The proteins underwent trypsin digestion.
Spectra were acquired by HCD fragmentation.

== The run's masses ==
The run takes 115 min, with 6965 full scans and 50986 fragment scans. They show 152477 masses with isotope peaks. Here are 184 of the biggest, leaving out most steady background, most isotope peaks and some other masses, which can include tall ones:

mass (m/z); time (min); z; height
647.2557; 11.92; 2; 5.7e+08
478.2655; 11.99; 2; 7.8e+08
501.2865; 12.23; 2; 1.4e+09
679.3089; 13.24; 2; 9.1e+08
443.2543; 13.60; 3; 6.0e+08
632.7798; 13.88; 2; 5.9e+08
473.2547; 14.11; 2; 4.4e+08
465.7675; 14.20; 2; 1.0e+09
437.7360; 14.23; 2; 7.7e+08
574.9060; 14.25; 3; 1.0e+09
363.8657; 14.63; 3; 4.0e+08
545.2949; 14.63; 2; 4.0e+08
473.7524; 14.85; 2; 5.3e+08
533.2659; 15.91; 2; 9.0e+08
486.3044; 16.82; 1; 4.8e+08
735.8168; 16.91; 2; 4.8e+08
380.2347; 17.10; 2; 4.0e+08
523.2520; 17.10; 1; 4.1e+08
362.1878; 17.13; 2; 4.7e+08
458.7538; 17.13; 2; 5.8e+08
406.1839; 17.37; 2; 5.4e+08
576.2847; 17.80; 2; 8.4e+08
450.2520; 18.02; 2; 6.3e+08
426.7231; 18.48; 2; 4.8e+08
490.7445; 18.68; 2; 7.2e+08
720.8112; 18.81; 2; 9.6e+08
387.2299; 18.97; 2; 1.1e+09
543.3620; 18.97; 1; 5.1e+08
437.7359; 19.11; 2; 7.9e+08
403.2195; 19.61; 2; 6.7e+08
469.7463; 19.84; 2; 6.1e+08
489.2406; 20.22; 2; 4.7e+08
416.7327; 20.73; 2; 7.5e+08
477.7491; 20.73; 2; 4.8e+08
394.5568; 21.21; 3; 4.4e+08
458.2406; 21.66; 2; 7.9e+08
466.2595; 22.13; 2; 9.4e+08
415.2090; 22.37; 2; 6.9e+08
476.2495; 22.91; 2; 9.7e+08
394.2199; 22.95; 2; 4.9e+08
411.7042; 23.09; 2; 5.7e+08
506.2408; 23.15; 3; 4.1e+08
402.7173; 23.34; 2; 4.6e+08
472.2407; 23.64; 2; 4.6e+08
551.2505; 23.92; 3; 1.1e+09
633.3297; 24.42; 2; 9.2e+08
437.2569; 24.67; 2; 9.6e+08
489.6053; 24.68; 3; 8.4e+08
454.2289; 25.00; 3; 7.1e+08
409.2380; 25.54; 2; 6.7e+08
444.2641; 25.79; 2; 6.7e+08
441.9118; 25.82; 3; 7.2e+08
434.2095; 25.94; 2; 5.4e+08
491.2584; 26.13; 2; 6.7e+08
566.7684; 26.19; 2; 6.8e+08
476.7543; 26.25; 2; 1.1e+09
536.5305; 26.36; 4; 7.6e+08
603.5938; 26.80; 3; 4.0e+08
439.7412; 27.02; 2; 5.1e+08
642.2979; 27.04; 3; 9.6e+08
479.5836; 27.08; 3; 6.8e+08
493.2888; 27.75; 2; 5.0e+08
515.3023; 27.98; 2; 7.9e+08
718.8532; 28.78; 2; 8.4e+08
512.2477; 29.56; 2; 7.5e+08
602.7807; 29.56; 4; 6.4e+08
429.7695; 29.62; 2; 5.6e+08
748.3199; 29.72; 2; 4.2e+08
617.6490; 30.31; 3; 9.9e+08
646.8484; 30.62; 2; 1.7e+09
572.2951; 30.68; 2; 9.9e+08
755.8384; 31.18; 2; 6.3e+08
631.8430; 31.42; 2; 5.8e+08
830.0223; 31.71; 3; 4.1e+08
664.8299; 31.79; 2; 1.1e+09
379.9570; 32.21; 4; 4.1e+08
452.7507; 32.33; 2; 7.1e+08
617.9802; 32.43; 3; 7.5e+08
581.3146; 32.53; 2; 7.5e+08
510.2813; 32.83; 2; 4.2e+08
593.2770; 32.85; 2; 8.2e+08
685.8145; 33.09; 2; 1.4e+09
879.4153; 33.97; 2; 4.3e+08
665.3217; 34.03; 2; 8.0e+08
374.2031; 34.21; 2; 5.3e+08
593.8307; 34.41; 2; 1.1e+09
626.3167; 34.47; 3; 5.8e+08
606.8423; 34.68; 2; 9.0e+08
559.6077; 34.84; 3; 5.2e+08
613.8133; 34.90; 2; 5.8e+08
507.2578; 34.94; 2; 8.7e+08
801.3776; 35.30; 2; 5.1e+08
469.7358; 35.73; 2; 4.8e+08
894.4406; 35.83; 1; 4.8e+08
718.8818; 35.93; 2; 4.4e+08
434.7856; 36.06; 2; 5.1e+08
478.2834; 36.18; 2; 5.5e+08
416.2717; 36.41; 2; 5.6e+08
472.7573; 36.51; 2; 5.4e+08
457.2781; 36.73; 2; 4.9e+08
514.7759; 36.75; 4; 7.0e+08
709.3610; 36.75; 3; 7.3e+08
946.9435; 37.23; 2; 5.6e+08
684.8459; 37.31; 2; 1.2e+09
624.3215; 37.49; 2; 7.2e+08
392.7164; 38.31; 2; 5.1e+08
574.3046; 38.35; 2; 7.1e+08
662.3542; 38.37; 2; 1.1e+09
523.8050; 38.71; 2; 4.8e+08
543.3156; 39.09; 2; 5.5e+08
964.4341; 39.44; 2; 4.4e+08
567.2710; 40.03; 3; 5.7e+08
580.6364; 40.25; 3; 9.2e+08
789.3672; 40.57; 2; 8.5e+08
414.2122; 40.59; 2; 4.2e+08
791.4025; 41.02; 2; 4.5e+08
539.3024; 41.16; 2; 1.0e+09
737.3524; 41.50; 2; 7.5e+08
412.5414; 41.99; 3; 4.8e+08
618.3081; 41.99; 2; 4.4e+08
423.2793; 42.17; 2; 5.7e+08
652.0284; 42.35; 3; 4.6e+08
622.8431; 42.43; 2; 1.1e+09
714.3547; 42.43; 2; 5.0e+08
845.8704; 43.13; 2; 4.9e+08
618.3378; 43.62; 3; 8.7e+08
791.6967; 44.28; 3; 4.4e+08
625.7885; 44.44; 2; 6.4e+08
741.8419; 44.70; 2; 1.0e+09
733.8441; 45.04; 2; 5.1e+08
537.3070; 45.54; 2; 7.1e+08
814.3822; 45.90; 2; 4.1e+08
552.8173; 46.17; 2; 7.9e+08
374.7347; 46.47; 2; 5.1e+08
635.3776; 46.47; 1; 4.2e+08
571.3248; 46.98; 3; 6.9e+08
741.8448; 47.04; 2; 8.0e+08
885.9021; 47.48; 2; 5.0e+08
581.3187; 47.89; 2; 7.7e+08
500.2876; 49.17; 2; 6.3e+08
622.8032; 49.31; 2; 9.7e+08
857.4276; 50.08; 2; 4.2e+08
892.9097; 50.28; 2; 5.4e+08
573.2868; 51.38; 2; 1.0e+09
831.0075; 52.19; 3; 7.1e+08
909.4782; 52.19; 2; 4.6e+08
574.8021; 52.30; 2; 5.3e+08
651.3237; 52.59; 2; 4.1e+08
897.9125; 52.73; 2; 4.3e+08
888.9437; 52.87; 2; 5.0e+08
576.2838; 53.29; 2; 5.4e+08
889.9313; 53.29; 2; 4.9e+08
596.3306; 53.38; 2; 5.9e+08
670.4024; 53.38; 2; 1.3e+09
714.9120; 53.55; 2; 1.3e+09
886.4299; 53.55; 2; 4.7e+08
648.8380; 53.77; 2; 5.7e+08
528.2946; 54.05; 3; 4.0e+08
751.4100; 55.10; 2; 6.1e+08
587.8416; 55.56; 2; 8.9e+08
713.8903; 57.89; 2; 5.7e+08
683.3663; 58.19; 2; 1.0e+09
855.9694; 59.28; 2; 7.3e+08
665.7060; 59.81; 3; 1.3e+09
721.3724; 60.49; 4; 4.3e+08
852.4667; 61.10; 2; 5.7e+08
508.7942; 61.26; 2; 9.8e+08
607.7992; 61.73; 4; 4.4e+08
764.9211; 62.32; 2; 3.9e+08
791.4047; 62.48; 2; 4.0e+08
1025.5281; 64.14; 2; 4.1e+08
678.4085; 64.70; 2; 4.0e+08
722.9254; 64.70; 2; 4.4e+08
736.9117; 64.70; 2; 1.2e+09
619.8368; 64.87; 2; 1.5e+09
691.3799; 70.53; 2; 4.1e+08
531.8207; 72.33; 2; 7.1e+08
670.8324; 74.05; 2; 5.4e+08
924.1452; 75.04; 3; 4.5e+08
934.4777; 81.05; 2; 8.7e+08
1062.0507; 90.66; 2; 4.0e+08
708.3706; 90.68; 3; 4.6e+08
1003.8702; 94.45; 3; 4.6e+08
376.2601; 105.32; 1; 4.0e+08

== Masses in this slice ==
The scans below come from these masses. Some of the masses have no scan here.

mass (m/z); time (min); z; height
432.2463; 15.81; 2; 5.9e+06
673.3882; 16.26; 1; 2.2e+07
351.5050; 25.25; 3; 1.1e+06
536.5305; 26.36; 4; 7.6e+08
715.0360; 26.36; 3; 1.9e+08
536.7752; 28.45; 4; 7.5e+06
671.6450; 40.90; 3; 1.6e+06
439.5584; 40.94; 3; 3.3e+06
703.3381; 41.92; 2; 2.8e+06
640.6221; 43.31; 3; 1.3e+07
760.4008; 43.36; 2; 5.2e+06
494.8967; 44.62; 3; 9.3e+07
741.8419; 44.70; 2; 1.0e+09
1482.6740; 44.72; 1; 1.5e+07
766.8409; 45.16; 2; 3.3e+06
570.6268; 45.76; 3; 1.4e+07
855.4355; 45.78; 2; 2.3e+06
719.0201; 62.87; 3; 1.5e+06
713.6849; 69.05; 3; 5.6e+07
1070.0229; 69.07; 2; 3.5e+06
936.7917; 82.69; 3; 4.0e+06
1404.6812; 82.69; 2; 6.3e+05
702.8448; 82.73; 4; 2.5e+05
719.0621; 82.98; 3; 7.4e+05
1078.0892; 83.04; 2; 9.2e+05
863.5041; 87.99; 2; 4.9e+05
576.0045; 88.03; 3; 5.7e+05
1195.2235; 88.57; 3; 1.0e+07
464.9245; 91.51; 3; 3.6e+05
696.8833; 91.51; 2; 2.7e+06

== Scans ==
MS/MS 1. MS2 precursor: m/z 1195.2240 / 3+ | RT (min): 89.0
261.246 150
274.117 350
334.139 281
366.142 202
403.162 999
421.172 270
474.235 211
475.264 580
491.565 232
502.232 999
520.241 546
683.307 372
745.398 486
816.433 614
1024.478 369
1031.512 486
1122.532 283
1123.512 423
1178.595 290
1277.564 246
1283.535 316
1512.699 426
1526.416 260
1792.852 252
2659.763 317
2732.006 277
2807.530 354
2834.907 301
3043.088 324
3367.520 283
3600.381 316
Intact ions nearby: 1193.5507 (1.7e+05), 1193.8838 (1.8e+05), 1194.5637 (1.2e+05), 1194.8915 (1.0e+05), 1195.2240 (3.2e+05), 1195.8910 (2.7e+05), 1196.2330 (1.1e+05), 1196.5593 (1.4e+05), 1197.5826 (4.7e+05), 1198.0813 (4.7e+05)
Identified fragments: -
Putative peptide: unassigned

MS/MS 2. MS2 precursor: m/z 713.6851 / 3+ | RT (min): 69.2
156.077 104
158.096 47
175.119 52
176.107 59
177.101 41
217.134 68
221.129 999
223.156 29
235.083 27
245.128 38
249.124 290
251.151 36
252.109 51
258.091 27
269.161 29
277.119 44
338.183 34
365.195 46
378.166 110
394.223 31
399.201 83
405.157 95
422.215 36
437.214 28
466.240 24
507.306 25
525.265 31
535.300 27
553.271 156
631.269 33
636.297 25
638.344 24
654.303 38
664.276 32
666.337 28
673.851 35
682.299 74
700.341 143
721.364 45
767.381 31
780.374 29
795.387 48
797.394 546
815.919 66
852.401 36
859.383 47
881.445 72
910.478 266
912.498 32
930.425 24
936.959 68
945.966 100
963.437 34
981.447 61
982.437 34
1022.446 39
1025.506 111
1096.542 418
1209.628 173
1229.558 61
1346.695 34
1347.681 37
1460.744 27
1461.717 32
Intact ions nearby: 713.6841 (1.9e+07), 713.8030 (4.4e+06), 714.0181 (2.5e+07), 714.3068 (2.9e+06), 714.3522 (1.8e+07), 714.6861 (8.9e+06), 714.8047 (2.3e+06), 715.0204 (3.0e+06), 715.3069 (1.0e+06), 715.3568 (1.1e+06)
Identified fragments: 175.119 is y1; 217.134 is int. PF-CO; 221.129 is a2; 223.156 is int. HI-CO; 245.128 is int. PF; 249.124 is b2; 251.151 is int. HI; 252.109 is int. NH; 277.119 is int. FE; 338.183 is y2; 365.195 is int. LNH; 378.166 is b3; 399.201 is y6++; 422.215 is int. GLNH; 437.214 is int. HIAD; 466.240 is y3; 553.271 is y4; 673.851 is y11++; 700.341 is y5; 780.374 is y6-NH3; 797.394 is y6; 815.919 is y14++; 881.445 is y15++; 910.478 is y7; 936.959 is y16-H2O++; 945.966 is y16++; 1025.506 is y8; 1096.542 is y9; 1209.628 is y10; 1229.558 is b11; 1346.695 is y11
Putative peptide: TFEMGLNHIADLPFSQYR (0.99)

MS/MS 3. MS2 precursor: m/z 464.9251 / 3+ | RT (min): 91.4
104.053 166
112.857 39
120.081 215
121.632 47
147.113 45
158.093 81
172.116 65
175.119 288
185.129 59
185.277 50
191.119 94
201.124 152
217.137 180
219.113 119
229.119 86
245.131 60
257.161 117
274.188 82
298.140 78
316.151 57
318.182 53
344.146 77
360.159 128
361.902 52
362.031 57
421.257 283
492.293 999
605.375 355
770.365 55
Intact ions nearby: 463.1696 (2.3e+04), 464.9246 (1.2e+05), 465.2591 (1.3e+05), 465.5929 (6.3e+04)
Identified fragments: 104.053 is imm M; 120.081 is imm F; 158.093 is y1-NH3; 175.119 is y1; 185.129 is int. IA; 191.119 is int. AF-CO; 201.124 is int. SL; 217.137 is a2; 219.113 is int. AF; 229.119 is int. LD; 245.131 is b2; 257.161 is y2-NH3; 274.188 is y2; 298.140 is int. LDS-H2O; 316.151 is int. LDS; 318.182 is int. AFV; 344.146 is int. DLD; 360.159 is b3; 421.257 is y3; 492.293 is y4; 605.375 is y5
Putative peptide: MLDLDSLIAFVR (0.99)

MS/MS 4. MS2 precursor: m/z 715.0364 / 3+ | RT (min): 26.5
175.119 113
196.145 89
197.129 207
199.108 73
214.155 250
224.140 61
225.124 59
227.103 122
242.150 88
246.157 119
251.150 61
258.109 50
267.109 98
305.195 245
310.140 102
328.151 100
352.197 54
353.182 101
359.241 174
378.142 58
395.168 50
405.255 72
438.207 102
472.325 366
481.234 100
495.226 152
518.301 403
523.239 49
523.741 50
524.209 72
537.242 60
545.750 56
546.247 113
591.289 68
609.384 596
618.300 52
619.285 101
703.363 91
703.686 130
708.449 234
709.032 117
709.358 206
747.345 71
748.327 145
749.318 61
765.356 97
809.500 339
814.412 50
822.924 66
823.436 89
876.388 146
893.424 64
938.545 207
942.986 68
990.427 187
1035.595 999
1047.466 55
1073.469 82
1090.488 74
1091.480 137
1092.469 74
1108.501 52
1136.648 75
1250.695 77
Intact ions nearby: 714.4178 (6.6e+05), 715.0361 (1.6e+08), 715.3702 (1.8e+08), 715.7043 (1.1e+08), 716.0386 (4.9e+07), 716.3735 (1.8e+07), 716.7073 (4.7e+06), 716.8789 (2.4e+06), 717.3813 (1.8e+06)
Identified fragments: 175.119 is y1; 199.108 is int. TP; 214.155 is a2; 224.140 is b2-H2O; 225.124 is b2-NH3; 227.103 is int. PE; 242.150 is b2; 246.157 is y2; 251.150 is int. HL; 258.109 is int. QE; 267.109 is int. EH; 305.195 is y5++; 310.140 is int. TPE-H2O; 328.151 is int. TPE; 352.197 is b3-H2O; 353.182 is b3-NH3; 359.241 is y3; 395.168 is int. QEH; 405.255 is y7++; 438.207 is b7-H2O++; 472.325 is y4; 495.226 is b8-H2O++; 518.301 is y9++; 524.209 is int. QEHE; 545.750 is b9-H2O++; 546.247 is b9-NH3++; 609.384 is y5; 618.300 is b5-H2O; 619.285 is b5-NH3; 708.449 is y6; 709.032 is p-H2O+++; 709.358 is p-NH3+++; 747.345 is b6-H2O; 748.327 is b6-NH3; 765.356 is b6; 809.500 is y7; 814.412 is y14-NH3++; 822.924 is y14++; 876.388 is b7-NH3; 938.545 is y8; 990.427 is b8-NH3; 1035.595 is y9; 1090.488 is b9-H2O; 1091.480 is b9-NH3; 1108.501 is b9; 1136.648 is y10; 1250.695 is y11
Putative peptide: QIQEHEQNTPETVHLIAR (0.99)

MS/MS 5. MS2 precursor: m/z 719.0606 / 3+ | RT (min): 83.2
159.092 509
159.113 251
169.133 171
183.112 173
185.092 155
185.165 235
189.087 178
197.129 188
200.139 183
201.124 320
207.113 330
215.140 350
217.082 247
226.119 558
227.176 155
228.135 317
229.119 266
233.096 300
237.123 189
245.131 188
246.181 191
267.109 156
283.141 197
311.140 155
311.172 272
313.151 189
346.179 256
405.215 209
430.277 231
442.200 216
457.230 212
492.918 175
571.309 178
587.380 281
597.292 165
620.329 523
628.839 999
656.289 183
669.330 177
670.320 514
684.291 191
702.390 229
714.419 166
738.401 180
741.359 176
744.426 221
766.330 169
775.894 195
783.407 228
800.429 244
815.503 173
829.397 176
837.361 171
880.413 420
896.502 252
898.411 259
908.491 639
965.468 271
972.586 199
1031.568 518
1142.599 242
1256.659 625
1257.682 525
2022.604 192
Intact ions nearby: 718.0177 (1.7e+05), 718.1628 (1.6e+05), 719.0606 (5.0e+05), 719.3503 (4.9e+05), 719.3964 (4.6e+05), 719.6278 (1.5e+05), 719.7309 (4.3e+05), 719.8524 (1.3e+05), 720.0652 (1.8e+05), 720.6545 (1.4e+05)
Identified fragments: 200.139 is a3; 228.135 is b3; 246.181 is y2; 313.151 is int. PQS; 346.179 is int. LTM; 457.230 is int. LDLD; 571.309 is y10-H2O++; 587.380 is y5; 620.329 is y11-NH3++; 628.839 is y11++; 669.330 is b7-H2O; 670.320 is b7-NH3; 702.390 is y6; 783.407 is b8-NH3; 800.429 is b8; 815.503 is y7; 1031.568 is y9; 1142.599 is y10-NH3; 1256.659 is y11
Putative peptide: GGINLTMLVPQSELDLDLVK (0.90)

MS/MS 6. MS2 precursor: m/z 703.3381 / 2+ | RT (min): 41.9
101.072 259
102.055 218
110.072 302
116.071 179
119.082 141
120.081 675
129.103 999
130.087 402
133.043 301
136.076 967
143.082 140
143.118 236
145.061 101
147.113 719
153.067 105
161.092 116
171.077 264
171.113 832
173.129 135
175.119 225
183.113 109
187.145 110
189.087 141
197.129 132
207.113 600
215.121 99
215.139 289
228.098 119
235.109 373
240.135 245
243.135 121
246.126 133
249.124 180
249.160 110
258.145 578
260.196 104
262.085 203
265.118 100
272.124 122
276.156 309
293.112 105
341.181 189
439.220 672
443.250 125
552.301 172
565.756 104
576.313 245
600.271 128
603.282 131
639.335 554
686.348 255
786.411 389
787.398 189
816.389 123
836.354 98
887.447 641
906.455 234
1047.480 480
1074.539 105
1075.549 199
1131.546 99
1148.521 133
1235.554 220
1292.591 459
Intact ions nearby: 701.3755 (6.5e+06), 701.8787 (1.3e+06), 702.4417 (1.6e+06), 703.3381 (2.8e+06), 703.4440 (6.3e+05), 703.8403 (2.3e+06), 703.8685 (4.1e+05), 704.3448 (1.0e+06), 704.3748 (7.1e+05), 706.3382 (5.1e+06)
Identified fragments: 102.055 is imm E; 120.081 is imm F; 129.103 is y1-H2O; 130.087 is y1-NH3; 133.043 is imm C(cam); 136.076 is imm Y; 143.118 is a2; 145.061 is int. GS; 147.113 is y1; 161.092 is int. ST-CO; 171.077 is int. ST-H2O; 171.113 is b2; 189.087 is int. ST; 207.113 is int. FS-CO; 235.109 is int. FS; 240.135 is b3-H2O; 249.124 is int. TF; 258.145 is b3; 262.085 is int. TC[+57.0215]; 265.118 is int. YE-CO; 276.156 is y2; 293.112 is int. YE; 341.181 is b4-H2O; 439.220 is y3; 552.301 is y4; 565.756 is y9-H2O++; 639.335 is y5; 786.411 is y6; 836.354 is b8-H2O; 887.447 is y7; 1047.480 is y8; 1148.521 is y9; 1235.554 is y10; 1292.591 is y11
Putative peptide: IGSTC[+57.0215]TFSIYEK (0.99)

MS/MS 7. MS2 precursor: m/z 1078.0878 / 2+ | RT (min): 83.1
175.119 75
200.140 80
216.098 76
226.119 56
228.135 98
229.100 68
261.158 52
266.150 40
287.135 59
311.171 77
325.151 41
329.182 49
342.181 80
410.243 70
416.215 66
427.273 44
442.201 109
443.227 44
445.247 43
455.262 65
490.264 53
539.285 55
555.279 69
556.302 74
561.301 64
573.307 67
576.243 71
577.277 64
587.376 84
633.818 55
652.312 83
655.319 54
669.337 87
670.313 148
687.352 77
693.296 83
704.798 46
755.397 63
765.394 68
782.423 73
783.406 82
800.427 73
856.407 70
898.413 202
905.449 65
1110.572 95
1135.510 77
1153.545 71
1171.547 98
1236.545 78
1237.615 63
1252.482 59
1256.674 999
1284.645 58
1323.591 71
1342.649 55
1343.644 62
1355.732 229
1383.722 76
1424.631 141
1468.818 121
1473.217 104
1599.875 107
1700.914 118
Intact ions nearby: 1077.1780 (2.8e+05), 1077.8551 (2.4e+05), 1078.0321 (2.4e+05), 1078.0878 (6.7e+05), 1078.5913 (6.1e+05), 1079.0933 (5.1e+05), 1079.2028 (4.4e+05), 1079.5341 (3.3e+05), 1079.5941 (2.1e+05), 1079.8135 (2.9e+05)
The same neutral mass as scan 5, at another charge and at about the same time. Shared peaks include scan 5's b3, b8, y5 and y11.
Identified fragments: 200.140 is a3; 216.098 is int. QS; 226.119 is int. PQ; 228.135 is b3; 311.171 is int. NLT-H2O; 325.151 is b4-NH3; 329.182 is int. NLT; 342.181 is b4; 445.247 is int. TMLV; 455.262 is b5; 539.285 is b6-NH3; 555.279 is int. PQSEL; 556.302 is b6; 587.376 is y5; 669.337 is b7-H2O; 670.313 is b7-NH3; 687.352 is b7; 782.423 is b8-H2O; 783.406 is b8-NH3; 800.427 is b8; 1256.674 is y11; 1355.732 is y12; 1468.818 is y13; 1599.875 is y14; 1700.914 is y15
Putative peptide: GGINLTMLVPQSELDLDLVK (0.90)

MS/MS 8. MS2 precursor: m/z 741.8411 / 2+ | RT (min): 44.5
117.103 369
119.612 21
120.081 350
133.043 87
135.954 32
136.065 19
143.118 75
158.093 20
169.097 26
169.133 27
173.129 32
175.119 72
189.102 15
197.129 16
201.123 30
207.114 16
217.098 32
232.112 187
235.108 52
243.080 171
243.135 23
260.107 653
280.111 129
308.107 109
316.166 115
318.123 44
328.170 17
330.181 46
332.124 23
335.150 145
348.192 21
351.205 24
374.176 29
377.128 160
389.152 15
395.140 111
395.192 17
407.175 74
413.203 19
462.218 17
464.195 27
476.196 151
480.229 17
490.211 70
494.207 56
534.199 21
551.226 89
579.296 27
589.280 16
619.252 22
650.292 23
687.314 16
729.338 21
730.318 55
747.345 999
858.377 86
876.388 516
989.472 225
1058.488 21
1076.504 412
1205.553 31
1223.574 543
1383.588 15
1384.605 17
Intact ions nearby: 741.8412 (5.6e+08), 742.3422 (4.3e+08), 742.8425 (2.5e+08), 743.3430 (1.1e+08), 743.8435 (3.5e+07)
Identified fragments: 120.081 is imm F; 133.043 is imm C(cam); 158.093 is y1-NH3; 169.133 is int. PV-CO; 173.129 is int. SI-CO; 175.119 is y1; 197.129 is int. PV; 201.123 is int. SI; 207.114 is int. FS-CO; 217.098 is int. FS-H2O; 232.112 is a2; 235.108 is int. FS; 243.135 is int. IE; 260.107 is b2; 280.111 is int. C[+57.0215]F-CO; 308.107 is int. C[+57.0215]F; 318.123 is y2-NH3; 330.181 is int. FSI-H2O; 335.150 is y2; 348.192 is int. FSI; 374.176 is y6++; 377.128 is int. C[+57.0215]FS-H2O; 395.140 is int. C[+57.0215]FS; 407.175 is b3; 413.203 is int. EPVS; 464.195 is y3; 476.196 is b4-H2O; 494.207 is b4; 534.199 is y4-NH3; 551.226 is y4; 589.280 is b5-H2O; 650.292 is y5; 729.338 is y6-H2O; 730.318 is y6-NH3; 747.345 is y6; 858.377 is y7-H2O; 876.388 is y7; 989.472 is y8; 1058.488 is y9-H2O; 1076.504 is y9; 1205.553 is y10-H2O; 1223.574 is y10
Putative peptide: VC[+57.0215]FSIEPVSEC[+57.0215]R (0.99)

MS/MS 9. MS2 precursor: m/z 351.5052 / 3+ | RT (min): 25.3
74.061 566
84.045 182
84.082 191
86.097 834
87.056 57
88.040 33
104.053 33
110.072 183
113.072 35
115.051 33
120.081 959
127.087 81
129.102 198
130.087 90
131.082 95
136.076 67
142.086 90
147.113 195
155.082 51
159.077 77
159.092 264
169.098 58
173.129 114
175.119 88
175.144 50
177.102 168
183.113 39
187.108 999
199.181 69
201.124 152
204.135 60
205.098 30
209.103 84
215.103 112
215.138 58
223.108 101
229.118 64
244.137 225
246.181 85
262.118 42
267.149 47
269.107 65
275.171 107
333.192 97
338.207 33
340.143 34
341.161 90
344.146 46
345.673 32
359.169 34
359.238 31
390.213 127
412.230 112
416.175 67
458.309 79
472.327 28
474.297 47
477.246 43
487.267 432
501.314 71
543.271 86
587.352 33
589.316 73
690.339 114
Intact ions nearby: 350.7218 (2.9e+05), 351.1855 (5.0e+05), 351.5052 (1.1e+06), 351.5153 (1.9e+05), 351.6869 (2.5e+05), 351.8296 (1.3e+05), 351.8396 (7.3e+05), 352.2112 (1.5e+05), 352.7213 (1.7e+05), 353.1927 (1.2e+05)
Identified fragments: 74.061 is y1++; 84.082 is imm K-NH3; 87.056 is int. GG-CO; 104.053 is imm M; 110.072 is imm H; 115.051 is int. GG; 120.081 is imm F; 129.102 is y1-H2O; 130.087 is y1-NH3; 131.082 is a2; 147.113 is y1; 159.077 is b2; 177.102 is int. GF-CO; 187.108 is y2-NH3; 204.135 is y2; 205.098 is int. GF; 209.103 is int. HA; 262.118 is int. GGF; 269.107 is int. MH; 275.171 is y3; 340.143 is int. MHA; 345.673 is y6++; 412.230 is y4; 416.175 is int. FMH; 543.271 is y5; 690.339 is y6
Putative peptide: TGGFFMHAGK (0.99)

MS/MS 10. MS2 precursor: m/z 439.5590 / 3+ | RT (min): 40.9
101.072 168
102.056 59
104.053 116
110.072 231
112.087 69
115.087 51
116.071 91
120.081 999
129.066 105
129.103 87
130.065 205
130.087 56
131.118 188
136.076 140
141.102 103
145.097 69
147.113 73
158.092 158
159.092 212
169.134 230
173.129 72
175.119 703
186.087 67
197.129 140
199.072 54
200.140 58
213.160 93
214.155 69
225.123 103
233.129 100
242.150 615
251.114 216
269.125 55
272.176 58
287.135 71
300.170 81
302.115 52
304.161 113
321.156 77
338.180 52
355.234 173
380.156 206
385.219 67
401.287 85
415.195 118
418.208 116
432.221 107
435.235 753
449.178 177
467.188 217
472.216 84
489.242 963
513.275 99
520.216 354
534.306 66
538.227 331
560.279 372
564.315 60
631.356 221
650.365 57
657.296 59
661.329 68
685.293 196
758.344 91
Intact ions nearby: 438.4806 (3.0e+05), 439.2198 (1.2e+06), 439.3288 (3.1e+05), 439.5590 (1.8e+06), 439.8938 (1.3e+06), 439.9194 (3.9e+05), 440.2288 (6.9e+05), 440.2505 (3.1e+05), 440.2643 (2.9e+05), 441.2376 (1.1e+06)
Identified fragments: 101.072 is imm Q; 102.056 is imm E; 112.087 is imm R-NH3; 158.092 is y1-NH3; 159.092 is imm W; 175.119 is y1; 214.155 is a2; 225.123 is b2-NH3; 242.150 is b2; 287.135 is y2-NH3; 304.161 is y2; 355.234 is b3; 415.195 is y3-NH3; 432.221 is y3; 472.216 is y4-NH3; 489.242 is y4; 560.279 is y5; 661.329 is y6; 758.344 is y7-H2O
Putative peptide: LQIWDTAGQER (0.60); else LQLWDTAGQER (0.35)

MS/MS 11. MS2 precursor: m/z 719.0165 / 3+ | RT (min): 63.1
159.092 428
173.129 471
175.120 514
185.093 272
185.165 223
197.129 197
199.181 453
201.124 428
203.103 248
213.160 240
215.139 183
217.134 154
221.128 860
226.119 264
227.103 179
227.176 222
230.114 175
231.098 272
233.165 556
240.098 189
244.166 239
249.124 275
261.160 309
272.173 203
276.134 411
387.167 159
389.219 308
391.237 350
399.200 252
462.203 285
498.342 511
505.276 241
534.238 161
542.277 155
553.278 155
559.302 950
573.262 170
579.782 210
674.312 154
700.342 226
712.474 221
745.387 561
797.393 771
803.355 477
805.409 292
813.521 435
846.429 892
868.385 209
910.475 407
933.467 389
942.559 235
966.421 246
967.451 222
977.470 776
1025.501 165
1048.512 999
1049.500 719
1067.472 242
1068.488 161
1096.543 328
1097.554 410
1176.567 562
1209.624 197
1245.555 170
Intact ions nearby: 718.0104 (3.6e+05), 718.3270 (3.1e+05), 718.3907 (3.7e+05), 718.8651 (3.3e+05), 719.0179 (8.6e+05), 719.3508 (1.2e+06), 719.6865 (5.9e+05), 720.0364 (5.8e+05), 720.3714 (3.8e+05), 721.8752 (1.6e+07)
Against scan 2, this peptide measures about 15.99 Da heavier. Recurring here: scan 2's y4, y5, y6, y6++, y7, y8, y9 and y10. Moved by the same mass: that scan's b11 to 1245.555.
Identified fragments: 175.120 is y1; 221.128 is a2; 249.124 is b2; 399.200 is y6++; 553.278 is y4; 700.342 is y5; 797.393 is y6; 910.475 is y7; 1025.501 is y8; 1096.543 is y9; 1097.554 is y9 M+1; 1209.624 is y10; 1245.555 is b11
Putative peptide: TFEM[+15.9949]GLNHIADLPFSQYR (0.99)

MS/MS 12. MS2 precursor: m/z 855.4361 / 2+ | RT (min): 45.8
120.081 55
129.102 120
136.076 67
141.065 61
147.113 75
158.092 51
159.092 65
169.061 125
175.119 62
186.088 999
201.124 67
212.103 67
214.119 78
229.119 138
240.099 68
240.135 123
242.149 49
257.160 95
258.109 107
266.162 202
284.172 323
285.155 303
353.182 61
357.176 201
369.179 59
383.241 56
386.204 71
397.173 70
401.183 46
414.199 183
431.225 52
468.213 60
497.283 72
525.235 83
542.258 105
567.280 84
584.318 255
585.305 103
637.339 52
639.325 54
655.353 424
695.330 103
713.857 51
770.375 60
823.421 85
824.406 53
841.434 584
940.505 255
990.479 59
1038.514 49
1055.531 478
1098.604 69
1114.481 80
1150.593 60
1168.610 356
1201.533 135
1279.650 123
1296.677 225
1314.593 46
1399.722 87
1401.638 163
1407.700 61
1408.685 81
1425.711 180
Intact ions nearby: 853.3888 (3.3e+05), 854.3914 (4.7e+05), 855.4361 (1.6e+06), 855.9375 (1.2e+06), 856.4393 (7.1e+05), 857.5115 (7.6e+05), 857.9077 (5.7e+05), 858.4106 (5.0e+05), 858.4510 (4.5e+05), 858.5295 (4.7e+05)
Identified fragments: 129.102 is y1-H2O; 147.113 is y1; 158.092 is a2; 159.092 is imm W; 169.061 is b2-NH3; 186.088 is b2; 201.124 is int. VE-CO; 214.119 is int. NV; 229.119 is int. VE; 240.099 is int. EQ-H2O; 242.149 is int. QL; 257.160 is a3; 258.109 is int. EQ; 266.162 is y2-H2O; 284.172 is y2; 285.155 is b3; 357.176 is int. VEQ; 383.241 is y3; 386.204 is a4; 397.173 is b4-NH3; 401.183 is int. DVW; 414.199 is b4; 497.283 is y4; 525.235 is b5-NH3; 542.258 is b5; 567.280 is y5-NH3; 584.318 is y5; 637.339 is b6-H2O; 655.353 is b6; 770.375 is b7; 823.421 is y7-H2O; 824.406 is y7-NH3; 841.434 is y7; 940.505 is y8; 1038.514 is y9-NH3; 1055.531 is b9; 1150.593 is y10-H2O; 1168.610 is y10; 1279.650 is y11-NH3; 1296.677 is y11; 1407.700 is y12-H2O; 1408.685 is b13-H2O; 1425.711 is y12
Putative peptide: ANVEQLDVWASNVHK (0.99)

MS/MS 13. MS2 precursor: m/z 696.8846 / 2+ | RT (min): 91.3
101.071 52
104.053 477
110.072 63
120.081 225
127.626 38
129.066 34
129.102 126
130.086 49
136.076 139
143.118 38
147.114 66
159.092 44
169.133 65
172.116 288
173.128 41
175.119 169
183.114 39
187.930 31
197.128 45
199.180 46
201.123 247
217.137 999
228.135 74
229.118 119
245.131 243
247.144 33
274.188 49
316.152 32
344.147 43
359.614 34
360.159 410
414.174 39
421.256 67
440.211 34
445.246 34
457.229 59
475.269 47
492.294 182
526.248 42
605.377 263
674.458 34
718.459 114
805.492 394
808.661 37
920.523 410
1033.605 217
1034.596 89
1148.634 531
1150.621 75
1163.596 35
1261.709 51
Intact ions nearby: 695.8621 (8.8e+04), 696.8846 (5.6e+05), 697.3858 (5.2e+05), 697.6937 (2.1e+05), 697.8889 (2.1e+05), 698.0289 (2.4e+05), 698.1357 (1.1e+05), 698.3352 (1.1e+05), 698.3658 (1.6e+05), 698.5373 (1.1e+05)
Same neutral mass as scan 3, at another charge and at about the same time. Shared peaks include that scan's b2, b3, y1, y2, y3, y4 and y5.
Identified fragments: 104.053 is imm M; 120.081 is imm F; 173.128 is int. SL-CO; 175.119 is y1; 183.114 is int. SL-H2O; 201.123 is int. SL; 217.137 is a2; 229.118 is int. LD; 245.131 is b2; 247.144 is int. FV; 274.188 is y2; 316.152 is int. LDS; 344.147 is int. DLD; 360.159 is b3; 421.256 is y3; 457.229 is int. LDLD; 475.269 is y4-NH3; 492.294 is y4; 605.377 is y5; 718.459 is y6; 805.492 is y7; 920.523 is y8; 1033.605 is y9; 1148.634 is y10; 1261.709 is y11
Putative peptide: MLDLDSLIAFVR (0.99)

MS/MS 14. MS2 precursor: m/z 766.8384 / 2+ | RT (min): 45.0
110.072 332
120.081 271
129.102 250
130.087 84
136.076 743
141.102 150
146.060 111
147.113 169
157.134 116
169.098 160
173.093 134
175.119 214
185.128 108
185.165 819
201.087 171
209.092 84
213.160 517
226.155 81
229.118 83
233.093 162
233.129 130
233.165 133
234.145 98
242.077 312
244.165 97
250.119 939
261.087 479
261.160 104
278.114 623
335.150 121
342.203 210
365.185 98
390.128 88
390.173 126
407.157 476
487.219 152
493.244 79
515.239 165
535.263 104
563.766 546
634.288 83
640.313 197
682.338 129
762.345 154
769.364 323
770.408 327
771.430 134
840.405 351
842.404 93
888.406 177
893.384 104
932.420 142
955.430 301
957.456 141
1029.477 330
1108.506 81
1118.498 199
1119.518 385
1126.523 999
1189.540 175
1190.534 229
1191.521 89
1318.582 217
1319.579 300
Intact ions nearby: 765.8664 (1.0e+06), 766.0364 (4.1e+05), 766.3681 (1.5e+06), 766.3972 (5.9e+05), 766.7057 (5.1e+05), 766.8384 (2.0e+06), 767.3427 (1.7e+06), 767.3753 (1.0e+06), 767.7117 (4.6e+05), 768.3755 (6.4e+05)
Identified fragments: 120.081 is imm F; 129.102 is y1-H2O; 130.087 is y1-NH3; 136.076 is imm Y; 147.113 is y1; 234.145 is y2; 250.119 is a2; 261.087 is b2-NH3; 278.114 is b2; 365.185 is y3; 390.128 is b3-NH3; 407.157 is b3; 487.219 is int. YEPP; 493.244 is y4; 515.239 is y8++; 563.766 is y9++; 634.288 is int. PPYEF; 640.313 is y5; 762.345 is int. PPYEFQ; 932.420 is y7; 1029.477 is y8; 1108.506 is y9-H2O; 1126.523 is y9
Putative peptide: NYEPPYEFQMSK (0.99)

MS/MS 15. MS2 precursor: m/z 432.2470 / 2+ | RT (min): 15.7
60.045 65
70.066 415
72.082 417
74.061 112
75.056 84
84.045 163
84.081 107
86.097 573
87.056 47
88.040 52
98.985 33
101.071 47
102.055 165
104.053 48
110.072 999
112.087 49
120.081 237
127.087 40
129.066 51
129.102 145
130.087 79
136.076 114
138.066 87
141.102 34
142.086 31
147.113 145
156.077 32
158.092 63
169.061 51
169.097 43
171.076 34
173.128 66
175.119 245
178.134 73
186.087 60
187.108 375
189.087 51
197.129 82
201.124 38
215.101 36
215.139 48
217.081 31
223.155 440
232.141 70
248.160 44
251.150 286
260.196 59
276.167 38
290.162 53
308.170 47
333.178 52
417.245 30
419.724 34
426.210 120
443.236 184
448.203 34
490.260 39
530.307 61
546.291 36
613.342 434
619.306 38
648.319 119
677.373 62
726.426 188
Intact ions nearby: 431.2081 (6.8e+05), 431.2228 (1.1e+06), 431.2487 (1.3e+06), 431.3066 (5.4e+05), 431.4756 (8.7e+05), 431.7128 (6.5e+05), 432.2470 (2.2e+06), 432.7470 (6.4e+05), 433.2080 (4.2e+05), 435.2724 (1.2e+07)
Identified fragments: 70.066 is imm P; 86.097 is imm L/I; 87.056 is imm N; 110.072 is imm H; 112.087 is imm R-NH3; 158.092 is y1-NH3; 175.119 is y1; 223.155 is a2; 251.150 is b2; 290.162 is b3-H2O; 308.170 is b3; 426.210 is y4-NH3; 443.236 is y4; 613.342 is y6; 726.426 is y7
Putative peptide: HLGIPGNR (0.99)

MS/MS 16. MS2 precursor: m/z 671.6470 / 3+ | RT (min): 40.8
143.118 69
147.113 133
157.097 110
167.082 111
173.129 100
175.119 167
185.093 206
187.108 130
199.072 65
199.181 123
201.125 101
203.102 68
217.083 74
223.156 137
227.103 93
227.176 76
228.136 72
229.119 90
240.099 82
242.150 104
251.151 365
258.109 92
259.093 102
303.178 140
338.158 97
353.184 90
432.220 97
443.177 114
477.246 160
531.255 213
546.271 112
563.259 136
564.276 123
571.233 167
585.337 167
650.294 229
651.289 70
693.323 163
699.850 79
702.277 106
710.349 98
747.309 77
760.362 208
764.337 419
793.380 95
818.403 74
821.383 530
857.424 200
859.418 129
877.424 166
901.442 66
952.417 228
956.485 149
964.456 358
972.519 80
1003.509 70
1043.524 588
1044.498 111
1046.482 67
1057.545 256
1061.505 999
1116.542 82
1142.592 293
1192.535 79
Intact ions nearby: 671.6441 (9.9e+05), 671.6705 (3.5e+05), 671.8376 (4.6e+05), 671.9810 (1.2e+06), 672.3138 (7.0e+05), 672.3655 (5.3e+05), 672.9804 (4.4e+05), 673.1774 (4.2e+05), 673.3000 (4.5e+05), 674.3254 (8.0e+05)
Identified fragments: 157.097 is int. PS-CO; 167.082 is int. PS-H2O; 173.129 is int. SL-CO; 175.119 is y1; 185.093 is int. PS; 199.072 is int. ES-H2O; 201.125 is int. SL; 217.083 is int. ES; 223.156 is a2; 227.103 is int. PE; 228.136 is int. LN; 240.099 is int. EQ-H2O; 251.151 is b2; 258.109 is int. EQ; 303.178 is y2; 338.158 is b6-H2O++; 432.220 is y3; 443.177 is int. PESE; 477.246 is b4; 531.255 is y9++; 546.271 is b5-H2O; 563.259 is y4; 564.276 is b5; 571.233 is int. PESEQ; 650.294 is y5; 693.323 is b6; 702.277 is int. PESEQM; 747.309 is y6-NH3; 764.337 is y6; 793.380 is a7; 821.383 is b7; 859.418 is y7-H2O; 877.424 is y7; 952.417 is b8; 964.456 is y8; 1061.505 is y9; 1192.535 is y10
Putative peptide: HLPESEQMPSLNSMEQR (0.99)

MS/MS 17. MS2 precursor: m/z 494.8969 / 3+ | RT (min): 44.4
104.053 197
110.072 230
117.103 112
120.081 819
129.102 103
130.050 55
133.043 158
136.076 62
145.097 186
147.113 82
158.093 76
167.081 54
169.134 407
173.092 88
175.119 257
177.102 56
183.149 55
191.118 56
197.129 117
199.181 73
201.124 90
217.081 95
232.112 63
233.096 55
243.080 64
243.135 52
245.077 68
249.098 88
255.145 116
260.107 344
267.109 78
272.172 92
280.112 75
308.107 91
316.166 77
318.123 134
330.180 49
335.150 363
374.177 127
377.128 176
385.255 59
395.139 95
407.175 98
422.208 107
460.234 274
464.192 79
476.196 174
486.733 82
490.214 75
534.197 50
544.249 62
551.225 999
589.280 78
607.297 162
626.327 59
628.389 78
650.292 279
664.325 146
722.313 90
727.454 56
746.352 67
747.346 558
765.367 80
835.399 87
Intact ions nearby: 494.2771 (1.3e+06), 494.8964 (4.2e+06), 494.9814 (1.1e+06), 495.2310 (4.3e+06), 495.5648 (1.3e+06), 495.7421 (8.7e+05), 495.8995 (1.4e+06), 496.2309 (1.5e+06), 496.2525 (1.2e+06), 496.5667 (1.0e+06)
The same neutral mass as scan 8, at another charge and at about the same time. Recurring here: scan 8's b3, y1, y2, y3, y4, y5, y6 and y6++.
Identified fragments: 120.081 is imm F; 133.043 is imm C(cam); 158.093 is y1-NH3; 169.134 is int. PV-CO; 175.119 is y1; 197.129 is int. PV; 201.124 is int. SI; 217.081 is int. SE; 232.112 is a2; 243.135 is int. IE; 260.107 is b2; 267.109 is y4-H2O++; 280.112 is int. C[+57.0215]F-CO; 308.107 is int. C[+57.0215]F; 318.123 is y2-NH3; 335.150 is y2; 374.177 is y6++; 377.128 is int. C[+57.0215]FS-H2O; 395.139 is int. C[+57.0215]FS; 407.175 is b3; 464.192 is y3; 476.196 is b4-H2O; 534.197 is y4-NH3; 551.225 is y4; 589.280 is b5-H2O; 607.297 is b5; 650.292 is y5; 747.346 is y6
Putative peptide: VC[+57.0215]FSIEPVSEC[+57.0215]R (0.99)

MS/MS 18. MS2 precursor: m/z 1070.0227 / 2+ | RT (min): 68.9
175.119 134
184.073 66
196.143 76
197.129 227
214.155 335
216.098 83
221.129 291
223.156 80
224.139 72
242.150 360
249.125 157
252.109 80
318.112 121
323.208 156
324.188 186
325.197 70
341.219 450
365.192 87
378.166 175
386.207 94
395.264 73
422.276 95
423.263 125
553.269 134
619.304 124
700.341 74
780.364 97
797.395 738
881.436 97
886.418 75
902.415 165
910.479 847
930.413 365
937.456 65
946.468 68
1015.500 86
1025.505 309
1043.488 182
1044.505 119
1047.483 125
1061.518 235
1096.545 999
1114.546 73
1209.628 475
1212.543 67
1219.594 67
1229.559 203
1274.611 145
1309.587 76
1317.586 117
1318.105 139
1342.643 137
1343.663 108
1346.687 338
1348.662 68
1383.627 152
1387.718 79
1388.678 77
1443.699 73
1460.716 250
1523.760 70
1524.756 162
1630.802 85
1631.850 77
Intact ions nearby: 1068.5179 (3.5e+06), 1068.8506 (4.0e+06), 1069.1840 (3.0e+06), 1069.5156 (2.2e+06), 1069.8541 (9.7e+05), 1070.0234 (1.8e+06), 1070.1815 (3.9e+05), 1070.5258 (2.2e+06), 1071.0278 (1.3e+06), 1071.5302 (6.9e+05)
Same neutral mass as scan 2, at another charge and at about the same time. Recurring here: that scan's y5, y6, y7, y8, y9, y10, y11 and y15++.
Identified fragments: 175.119 is y1; 216.098 is int. SQ; 221.129 is a2; 249.125 is b2; 252.109 is int. NH; 318.112 is int. EMG; 365.192 is int. LNH; 378.166 is b3; 553.269 is y4; 700.341 is y5; 780.364 is y6-NH3; 797.395 is y6; 881.436 is y15++; 902.415 is a8; 910.479 is y7; 930.413 is b8; 937.456 is y16-NH3++; 1015.500 is a9; 1025.505 is y8; 1043.488 is b9; 1061.518 is p-NH3++; 1096.545 is y9; 1114.546 is b10; 1209.628 is y10; 1212.543 is b11-NH3; 1229.559 is b11; 1342.643 is b12; 1346.687 is y11; 1443.699 is y12-NH3; 1460.716 is y12
Putative peptide: TFEMGLNHIADLPFSQYR (0.99)

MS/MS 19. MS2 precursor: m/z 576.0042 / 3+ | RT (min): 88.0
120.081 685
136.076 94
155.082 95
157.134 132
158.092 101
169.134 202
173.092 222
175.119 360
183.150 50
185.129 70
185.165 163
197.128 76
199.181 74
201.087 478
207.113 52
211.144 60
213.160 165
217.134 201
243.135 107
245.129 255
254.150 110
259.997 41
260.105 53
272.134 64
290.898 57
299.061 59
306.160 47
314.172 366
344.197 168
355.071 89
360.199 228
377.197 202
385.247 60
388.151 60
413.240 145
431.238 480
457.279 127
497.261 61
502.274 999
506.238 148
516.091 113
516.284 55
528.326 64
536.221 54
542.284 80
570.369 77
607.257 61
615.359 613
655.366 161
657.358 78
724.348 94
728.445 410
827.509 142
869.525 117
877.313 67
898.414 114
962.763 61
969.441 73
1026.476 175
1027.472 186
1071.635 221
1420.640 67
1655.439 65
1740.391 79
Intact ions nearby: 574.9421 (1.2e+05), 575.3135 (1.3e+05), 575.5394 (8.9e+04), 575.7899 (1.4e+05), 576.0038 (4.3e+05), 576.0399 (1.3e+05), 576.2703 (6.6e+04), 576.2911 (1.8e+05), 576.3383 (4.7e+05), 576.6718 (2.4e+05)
Identified fragments: 120.081 is imm F; 157.134 is int. LA-CO; 158.092 is y1-NH3; 173.092 is a2; 175.119 is y1; 185.129 is int. LA; 185.165 is int. LV-CO; 201.087 is b2; 213.160 is int. LV; 217.134 is int. PF-CO; 243.135 is int. EL; 245.129 is int. PF; 272.134 is y2-NH3; 314.172 is b3; 344.197 is int. PFV; 360.199 is y3; 385.247 is a4; 413.240 is b4; 431.238 is y4; 457.279 is int. PFVL; 502.274 is y5; 570.369 is int. PFVLL; 615.359 is y6; 655.366 is b6; 728.445 is y7; 827.509 is y8; 1071.635 is y10
Putative peptide: AELVLEPFVLLAAANR (0.99)

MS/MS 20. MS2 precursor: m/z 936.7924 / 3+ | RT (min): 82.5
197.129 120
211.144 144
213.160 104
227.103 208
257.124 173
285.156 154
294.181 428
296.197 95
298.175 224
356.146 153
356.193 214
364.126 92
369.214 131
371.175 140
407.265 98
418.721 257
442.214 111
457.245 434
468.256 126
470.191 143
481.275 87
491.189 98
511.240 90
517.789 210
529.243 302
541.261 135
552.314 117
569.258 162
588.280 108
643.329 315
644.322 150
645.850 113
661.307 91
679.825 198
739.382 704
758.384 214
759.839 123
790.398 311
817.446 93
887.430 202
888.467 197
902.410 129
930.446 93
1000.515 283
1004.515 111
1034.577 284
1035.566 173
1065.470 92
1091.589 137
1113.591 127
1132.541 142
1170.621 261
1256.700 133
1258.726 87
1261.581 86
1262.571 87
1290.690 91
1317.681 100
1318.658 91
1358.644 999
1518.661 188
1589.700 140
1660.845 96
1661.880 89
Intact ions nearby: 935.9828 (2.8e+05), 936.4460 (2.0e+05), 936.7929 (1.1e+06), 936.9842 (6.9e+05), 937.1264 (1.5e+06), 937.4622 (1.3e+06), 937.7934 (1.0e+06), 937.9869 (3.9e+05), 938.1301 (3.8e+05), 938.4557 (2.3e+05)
Identified fragments: 197.129 is int. PV; 211.144 is int. PL; 227.103 is int. PE; 257.124 is int. GQA; 285.156 is int. VGQ; 294.181 is y2; 296.197 is int. PVV; 298.175 is b3; 356.146 is int. PEE; 356.193 is int. VGQA; 369.214 is b4; 371.175 is int. C[+57.0215]PL; 407.265 is int. PLPV; 442.214 is int. PLAC[+57.0215]; 457.245 is y3; 470.191 is int. PEEN; 481.275 is int. PVVGQ; 511.240 is b5-H2O; 529.243 is b5; 552.314 is int. PVVGQA; 569.258 is int. PEENV; 643.329 is y4; 679.825 is y10++; 739.382 is b7; 759.839 is y11++; 790.398 is y5; 1034.577 is b10; 1091.589 is b11; 1132.541 is y8; 1261.581 is y9; 1290.690 is b13; 1358.644 is y10; 1518.661 is y11; 1589.700 is y12
Putative peptide: SPLAC[+57.0215]PLPVVGQAC[+57.0215]PEENVFWYFK (0.99)

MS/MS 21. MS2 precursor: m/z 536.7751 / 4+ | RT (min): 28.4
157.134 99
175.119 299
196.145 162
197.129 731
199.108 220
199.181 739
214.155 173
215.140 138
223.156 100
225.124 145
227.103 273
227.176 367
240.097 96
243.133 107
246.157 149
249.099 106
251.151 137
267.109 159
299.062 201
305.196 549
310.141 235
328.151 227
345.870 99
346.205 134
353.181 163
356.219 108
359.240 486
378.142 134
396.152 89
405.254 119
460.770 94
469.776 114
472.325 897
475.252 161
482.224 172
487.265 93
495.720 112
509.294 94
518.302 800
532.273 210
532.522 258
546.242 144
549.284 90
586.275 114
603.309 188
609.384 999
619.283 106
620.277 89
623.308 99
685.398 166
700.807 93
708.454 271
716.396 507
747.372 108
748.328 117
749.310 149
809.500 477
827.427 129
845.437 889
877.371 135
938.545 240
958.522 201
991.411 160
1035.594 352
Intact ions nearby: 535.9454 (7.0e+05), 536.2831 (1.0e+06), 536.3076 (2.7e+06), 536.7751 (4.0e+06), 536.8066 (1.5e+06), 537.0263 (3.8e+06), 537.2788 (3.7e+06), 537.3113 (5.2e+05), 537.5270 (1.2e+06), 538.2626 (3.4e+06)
Identified fragments: 175.119 is y1; 199.108 is int. TP; 199.181 is int. LI-CO; 215.140 is a2; 223.156 is int. HL-CO; 225.124 is b2-H2O; 227.103 is int. PE; 227.176 is int. LI; 243.133 is b2; 246.157 is y2; 249.099 is int. EH-H2O; 251.151 is int. HL; 267.109 is int. EH; 305.196 is y5++; 310.141 is int. TPE-H2O; 328.151 is int. TPE; 345.870 is y9+++; 353.181 is b3-H2O; 359.240 is y3; 378.142 is int. EHE-H2O; 396.152 is int. EHE; 405.254 is y7++; 460.770 is y8-H2O++; 469.776 is y8++; 472.325 is y4; 482.224 is b4-H2O; 495.720 is b8-H2O++; 509.294 is y9-H2O++; 518.302 is y9++; 532.273 is p-H2O++++; 532.522 is p-NH3++++; 546.242 is b9-H2O++; 609.384 is y5; 619.283 is b5-H2O; 708.454 is y6; 748.328 is b6-H2O; 749.310 is b6-NH3; 809.500 is y7; 877.371 is b7-NH3; 938.545 is y8; 991.411 is b8-NH3; 1035.594 is y9
Putative peptide: Q[+0.9840]IQEHEQNTPETVHLIAR (0.40); else QIQ[+0.9840]EHEQNTPETVHLIAR (0.35); else QIQEHEQ[+0.9840]NTPETVHLIAR (0.10)

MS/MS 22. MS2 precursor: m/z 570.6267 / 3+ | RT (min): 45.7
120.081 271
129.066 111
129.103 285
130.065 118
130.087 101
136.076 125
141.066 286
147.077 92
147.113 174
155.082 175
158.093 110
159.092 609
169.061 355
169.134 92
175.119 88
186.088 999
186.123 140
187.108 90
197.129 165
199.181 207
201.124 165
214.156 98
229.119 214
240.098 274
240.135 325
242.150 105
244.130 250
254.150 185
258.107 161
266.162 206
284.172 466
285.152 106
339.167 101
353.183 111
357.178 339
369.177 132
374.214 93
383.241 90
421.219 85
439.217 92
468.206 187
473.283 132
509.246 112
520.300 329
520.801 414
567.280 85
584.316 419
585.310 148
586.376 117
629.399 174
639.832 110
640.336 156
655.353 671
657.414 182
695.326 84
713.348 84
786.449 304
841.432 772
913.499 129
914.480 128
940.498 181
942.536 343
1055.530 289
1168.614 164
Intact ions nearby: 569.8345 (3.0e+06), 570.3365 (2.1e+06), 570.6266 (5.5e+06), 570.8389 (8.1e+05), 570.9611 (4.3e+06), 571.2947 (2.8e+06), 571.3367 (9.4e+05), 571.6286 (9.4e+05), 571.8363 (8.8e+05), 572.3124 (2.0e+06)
Same neutral mass as scan 12, at another charge and at about the same time. The peaks in common include that scan's b2, y1, y2, y3, y5, y7, y8 and y10.
Identified fragments: 129.103 is y1-H2O; 130.087 is y1-NH3; 147.113 is y1; 158.093 is a2; 159.092 is imm W; 169.061 is b2-NH3; 186.088 is b2; 201.124 is int. VE-CO; 214.156 is int. QL-CO; 229.119 is int. VE; 240.098 is int. EQ-H2O; 242.150 is int. QL; 258.107 is int. EQ; 266.162 is y2-H2O; 284.172 is y2; 339.167 is int. VEQ-H2O; 357.178 is int. VEQ; 383.241 is y3; 421.219 is y7++; 584.316 is y5; 639.832 is y11-H2O++; 640.336 is y11-H2O++ M+1; 841.432 is y7; 940.498 is y8; 1168.614 is y10
Putative peptide: ANVEQLDVWASNVHK (0.99)
Likely interfering peptide: VPGVEALVAGAR/2 at m/z 569.83, with 175.119 is y1; 197.129 is b2; 254.150 is b3; 374.214 is y4; 473.283 is y5; 786.449 is y8; 942.536 is y10

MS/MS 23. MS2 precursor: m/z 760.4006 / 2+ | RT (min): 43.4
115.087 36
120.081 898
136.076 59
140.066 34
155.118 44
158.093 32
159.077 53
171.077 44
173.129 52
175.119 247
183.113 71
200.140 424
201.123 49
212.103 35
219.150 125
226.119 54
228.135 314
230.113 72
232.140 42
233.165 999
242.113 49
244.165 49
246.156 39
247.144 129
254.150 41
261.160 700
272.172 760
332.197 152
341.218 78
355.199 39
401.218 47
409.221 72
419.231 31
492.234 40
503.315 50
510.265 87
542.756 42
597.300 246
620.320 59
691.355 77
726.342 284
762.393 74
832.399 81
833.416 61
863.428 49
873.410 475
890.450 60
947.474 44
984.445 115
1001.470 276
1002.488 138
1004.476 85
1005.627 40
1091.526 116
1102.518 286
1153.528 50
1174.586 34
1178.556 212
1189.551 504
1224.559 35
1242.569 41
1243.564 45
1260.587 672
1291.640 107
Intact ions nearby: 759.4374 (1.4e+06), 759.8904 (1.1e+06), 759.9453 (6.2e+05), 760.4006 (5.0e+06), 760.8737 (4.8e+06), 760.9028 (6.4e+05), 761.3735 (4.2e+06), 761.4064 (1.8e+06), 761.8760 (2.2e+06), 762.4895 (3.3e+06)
Identified fragments: 120.081 is imm F; 219.150 is a2; 244.165 is y2; 247.144 is b2; 355.199 is y3-NH3; 832.399 is y9; 1174.586 is y13
Putative peptide: VFVTAGLGGMSGAQPK (0.90)
Likely interfering peptide: FLASTQFESTYAR/2 at m/z 760.87, with 175.119 is y1; 246.156 is y2; 261.160 is b2; 332.197 is b3; 409.221 is y3; 419.231 is b4; 510.265 is y4; 597.300 is y5; 726.342 is y6; 873.410 is y7; 1001.470 is y8; 1102.518 is y9; 1189.551 is y10; 1260.587 is y11

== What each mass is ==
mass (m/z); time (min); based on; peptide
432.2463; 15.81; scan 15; HLGIPGNR
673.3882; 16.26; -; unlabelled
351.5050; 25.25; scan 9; TGGFFMHAGK
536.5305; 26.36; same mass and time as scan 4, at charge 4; QIQEHEQNTPETVHLIAR
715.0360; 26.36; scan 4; QIQEHEQNTPETVHLIAR
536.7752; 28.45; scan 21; Q[+0.9840]IQEHEQNTPETVHLIAR (site uncertain)
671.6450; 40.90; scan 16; HLPESEQMPSLNSMEQR
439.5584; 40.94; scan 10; LQIWDTAGQER (I or L uncertain)
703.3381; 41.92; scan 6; IGSTC[+57.0215]TFSIYEK
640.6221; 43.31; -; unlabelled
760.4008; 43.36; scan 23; VFVTAGLGGMSGAQPK
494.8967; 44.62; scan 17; VC[+57.0215]FSIEPVSEC[+57.0215]R
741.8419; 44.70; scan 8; VC[+57.0215]FSIEPVSEC[+57.0215]R
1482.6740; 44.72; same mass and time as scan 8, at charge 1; VC[+57.0215]FSIEPVSEC[+57.0215]R
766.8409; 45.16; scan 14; NYEPPYEFQMSK
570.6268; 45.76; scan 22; ANVEQLDVWASNVHK
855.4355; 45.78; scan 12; ANVEQLDVWASNVHK
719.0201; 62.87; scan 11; TFEM[+15.9949]GLNHIADLPFSQYR
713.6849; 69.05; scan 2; TFEMGLNHIADLPFSQYR
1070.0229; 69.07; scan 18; TFEMGLNHIADLPFSQYR
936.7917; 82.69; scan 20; SPLAC[+57.0215]PLPVVGQAC[+57.0215]PEENVFWYFK
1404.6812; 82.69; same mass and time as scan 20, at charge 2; SPLAC[+57.0215]PLPVVGQAC[+57.0215]PEENVFWYFK
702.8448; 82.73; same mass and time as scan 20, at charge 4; SPLAC[+57.0215]PLPVVGQAC[+57.0215]PEENVFWYFK
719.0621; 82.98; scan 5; GGINLTMLVPQSELDLDLVK
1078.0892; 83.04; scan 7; GGINLTMLVPQSELDLDLVK
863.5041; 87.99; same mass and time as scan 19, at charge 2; AELVLEPFVLLAAANR
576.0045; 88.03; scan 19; AELVLEPFVLLAAANR
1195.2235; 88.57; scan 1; unlabelled
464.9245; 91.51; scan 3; MLDLDSLIAFVR
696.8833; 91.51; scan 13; MLDLDSLIAFVR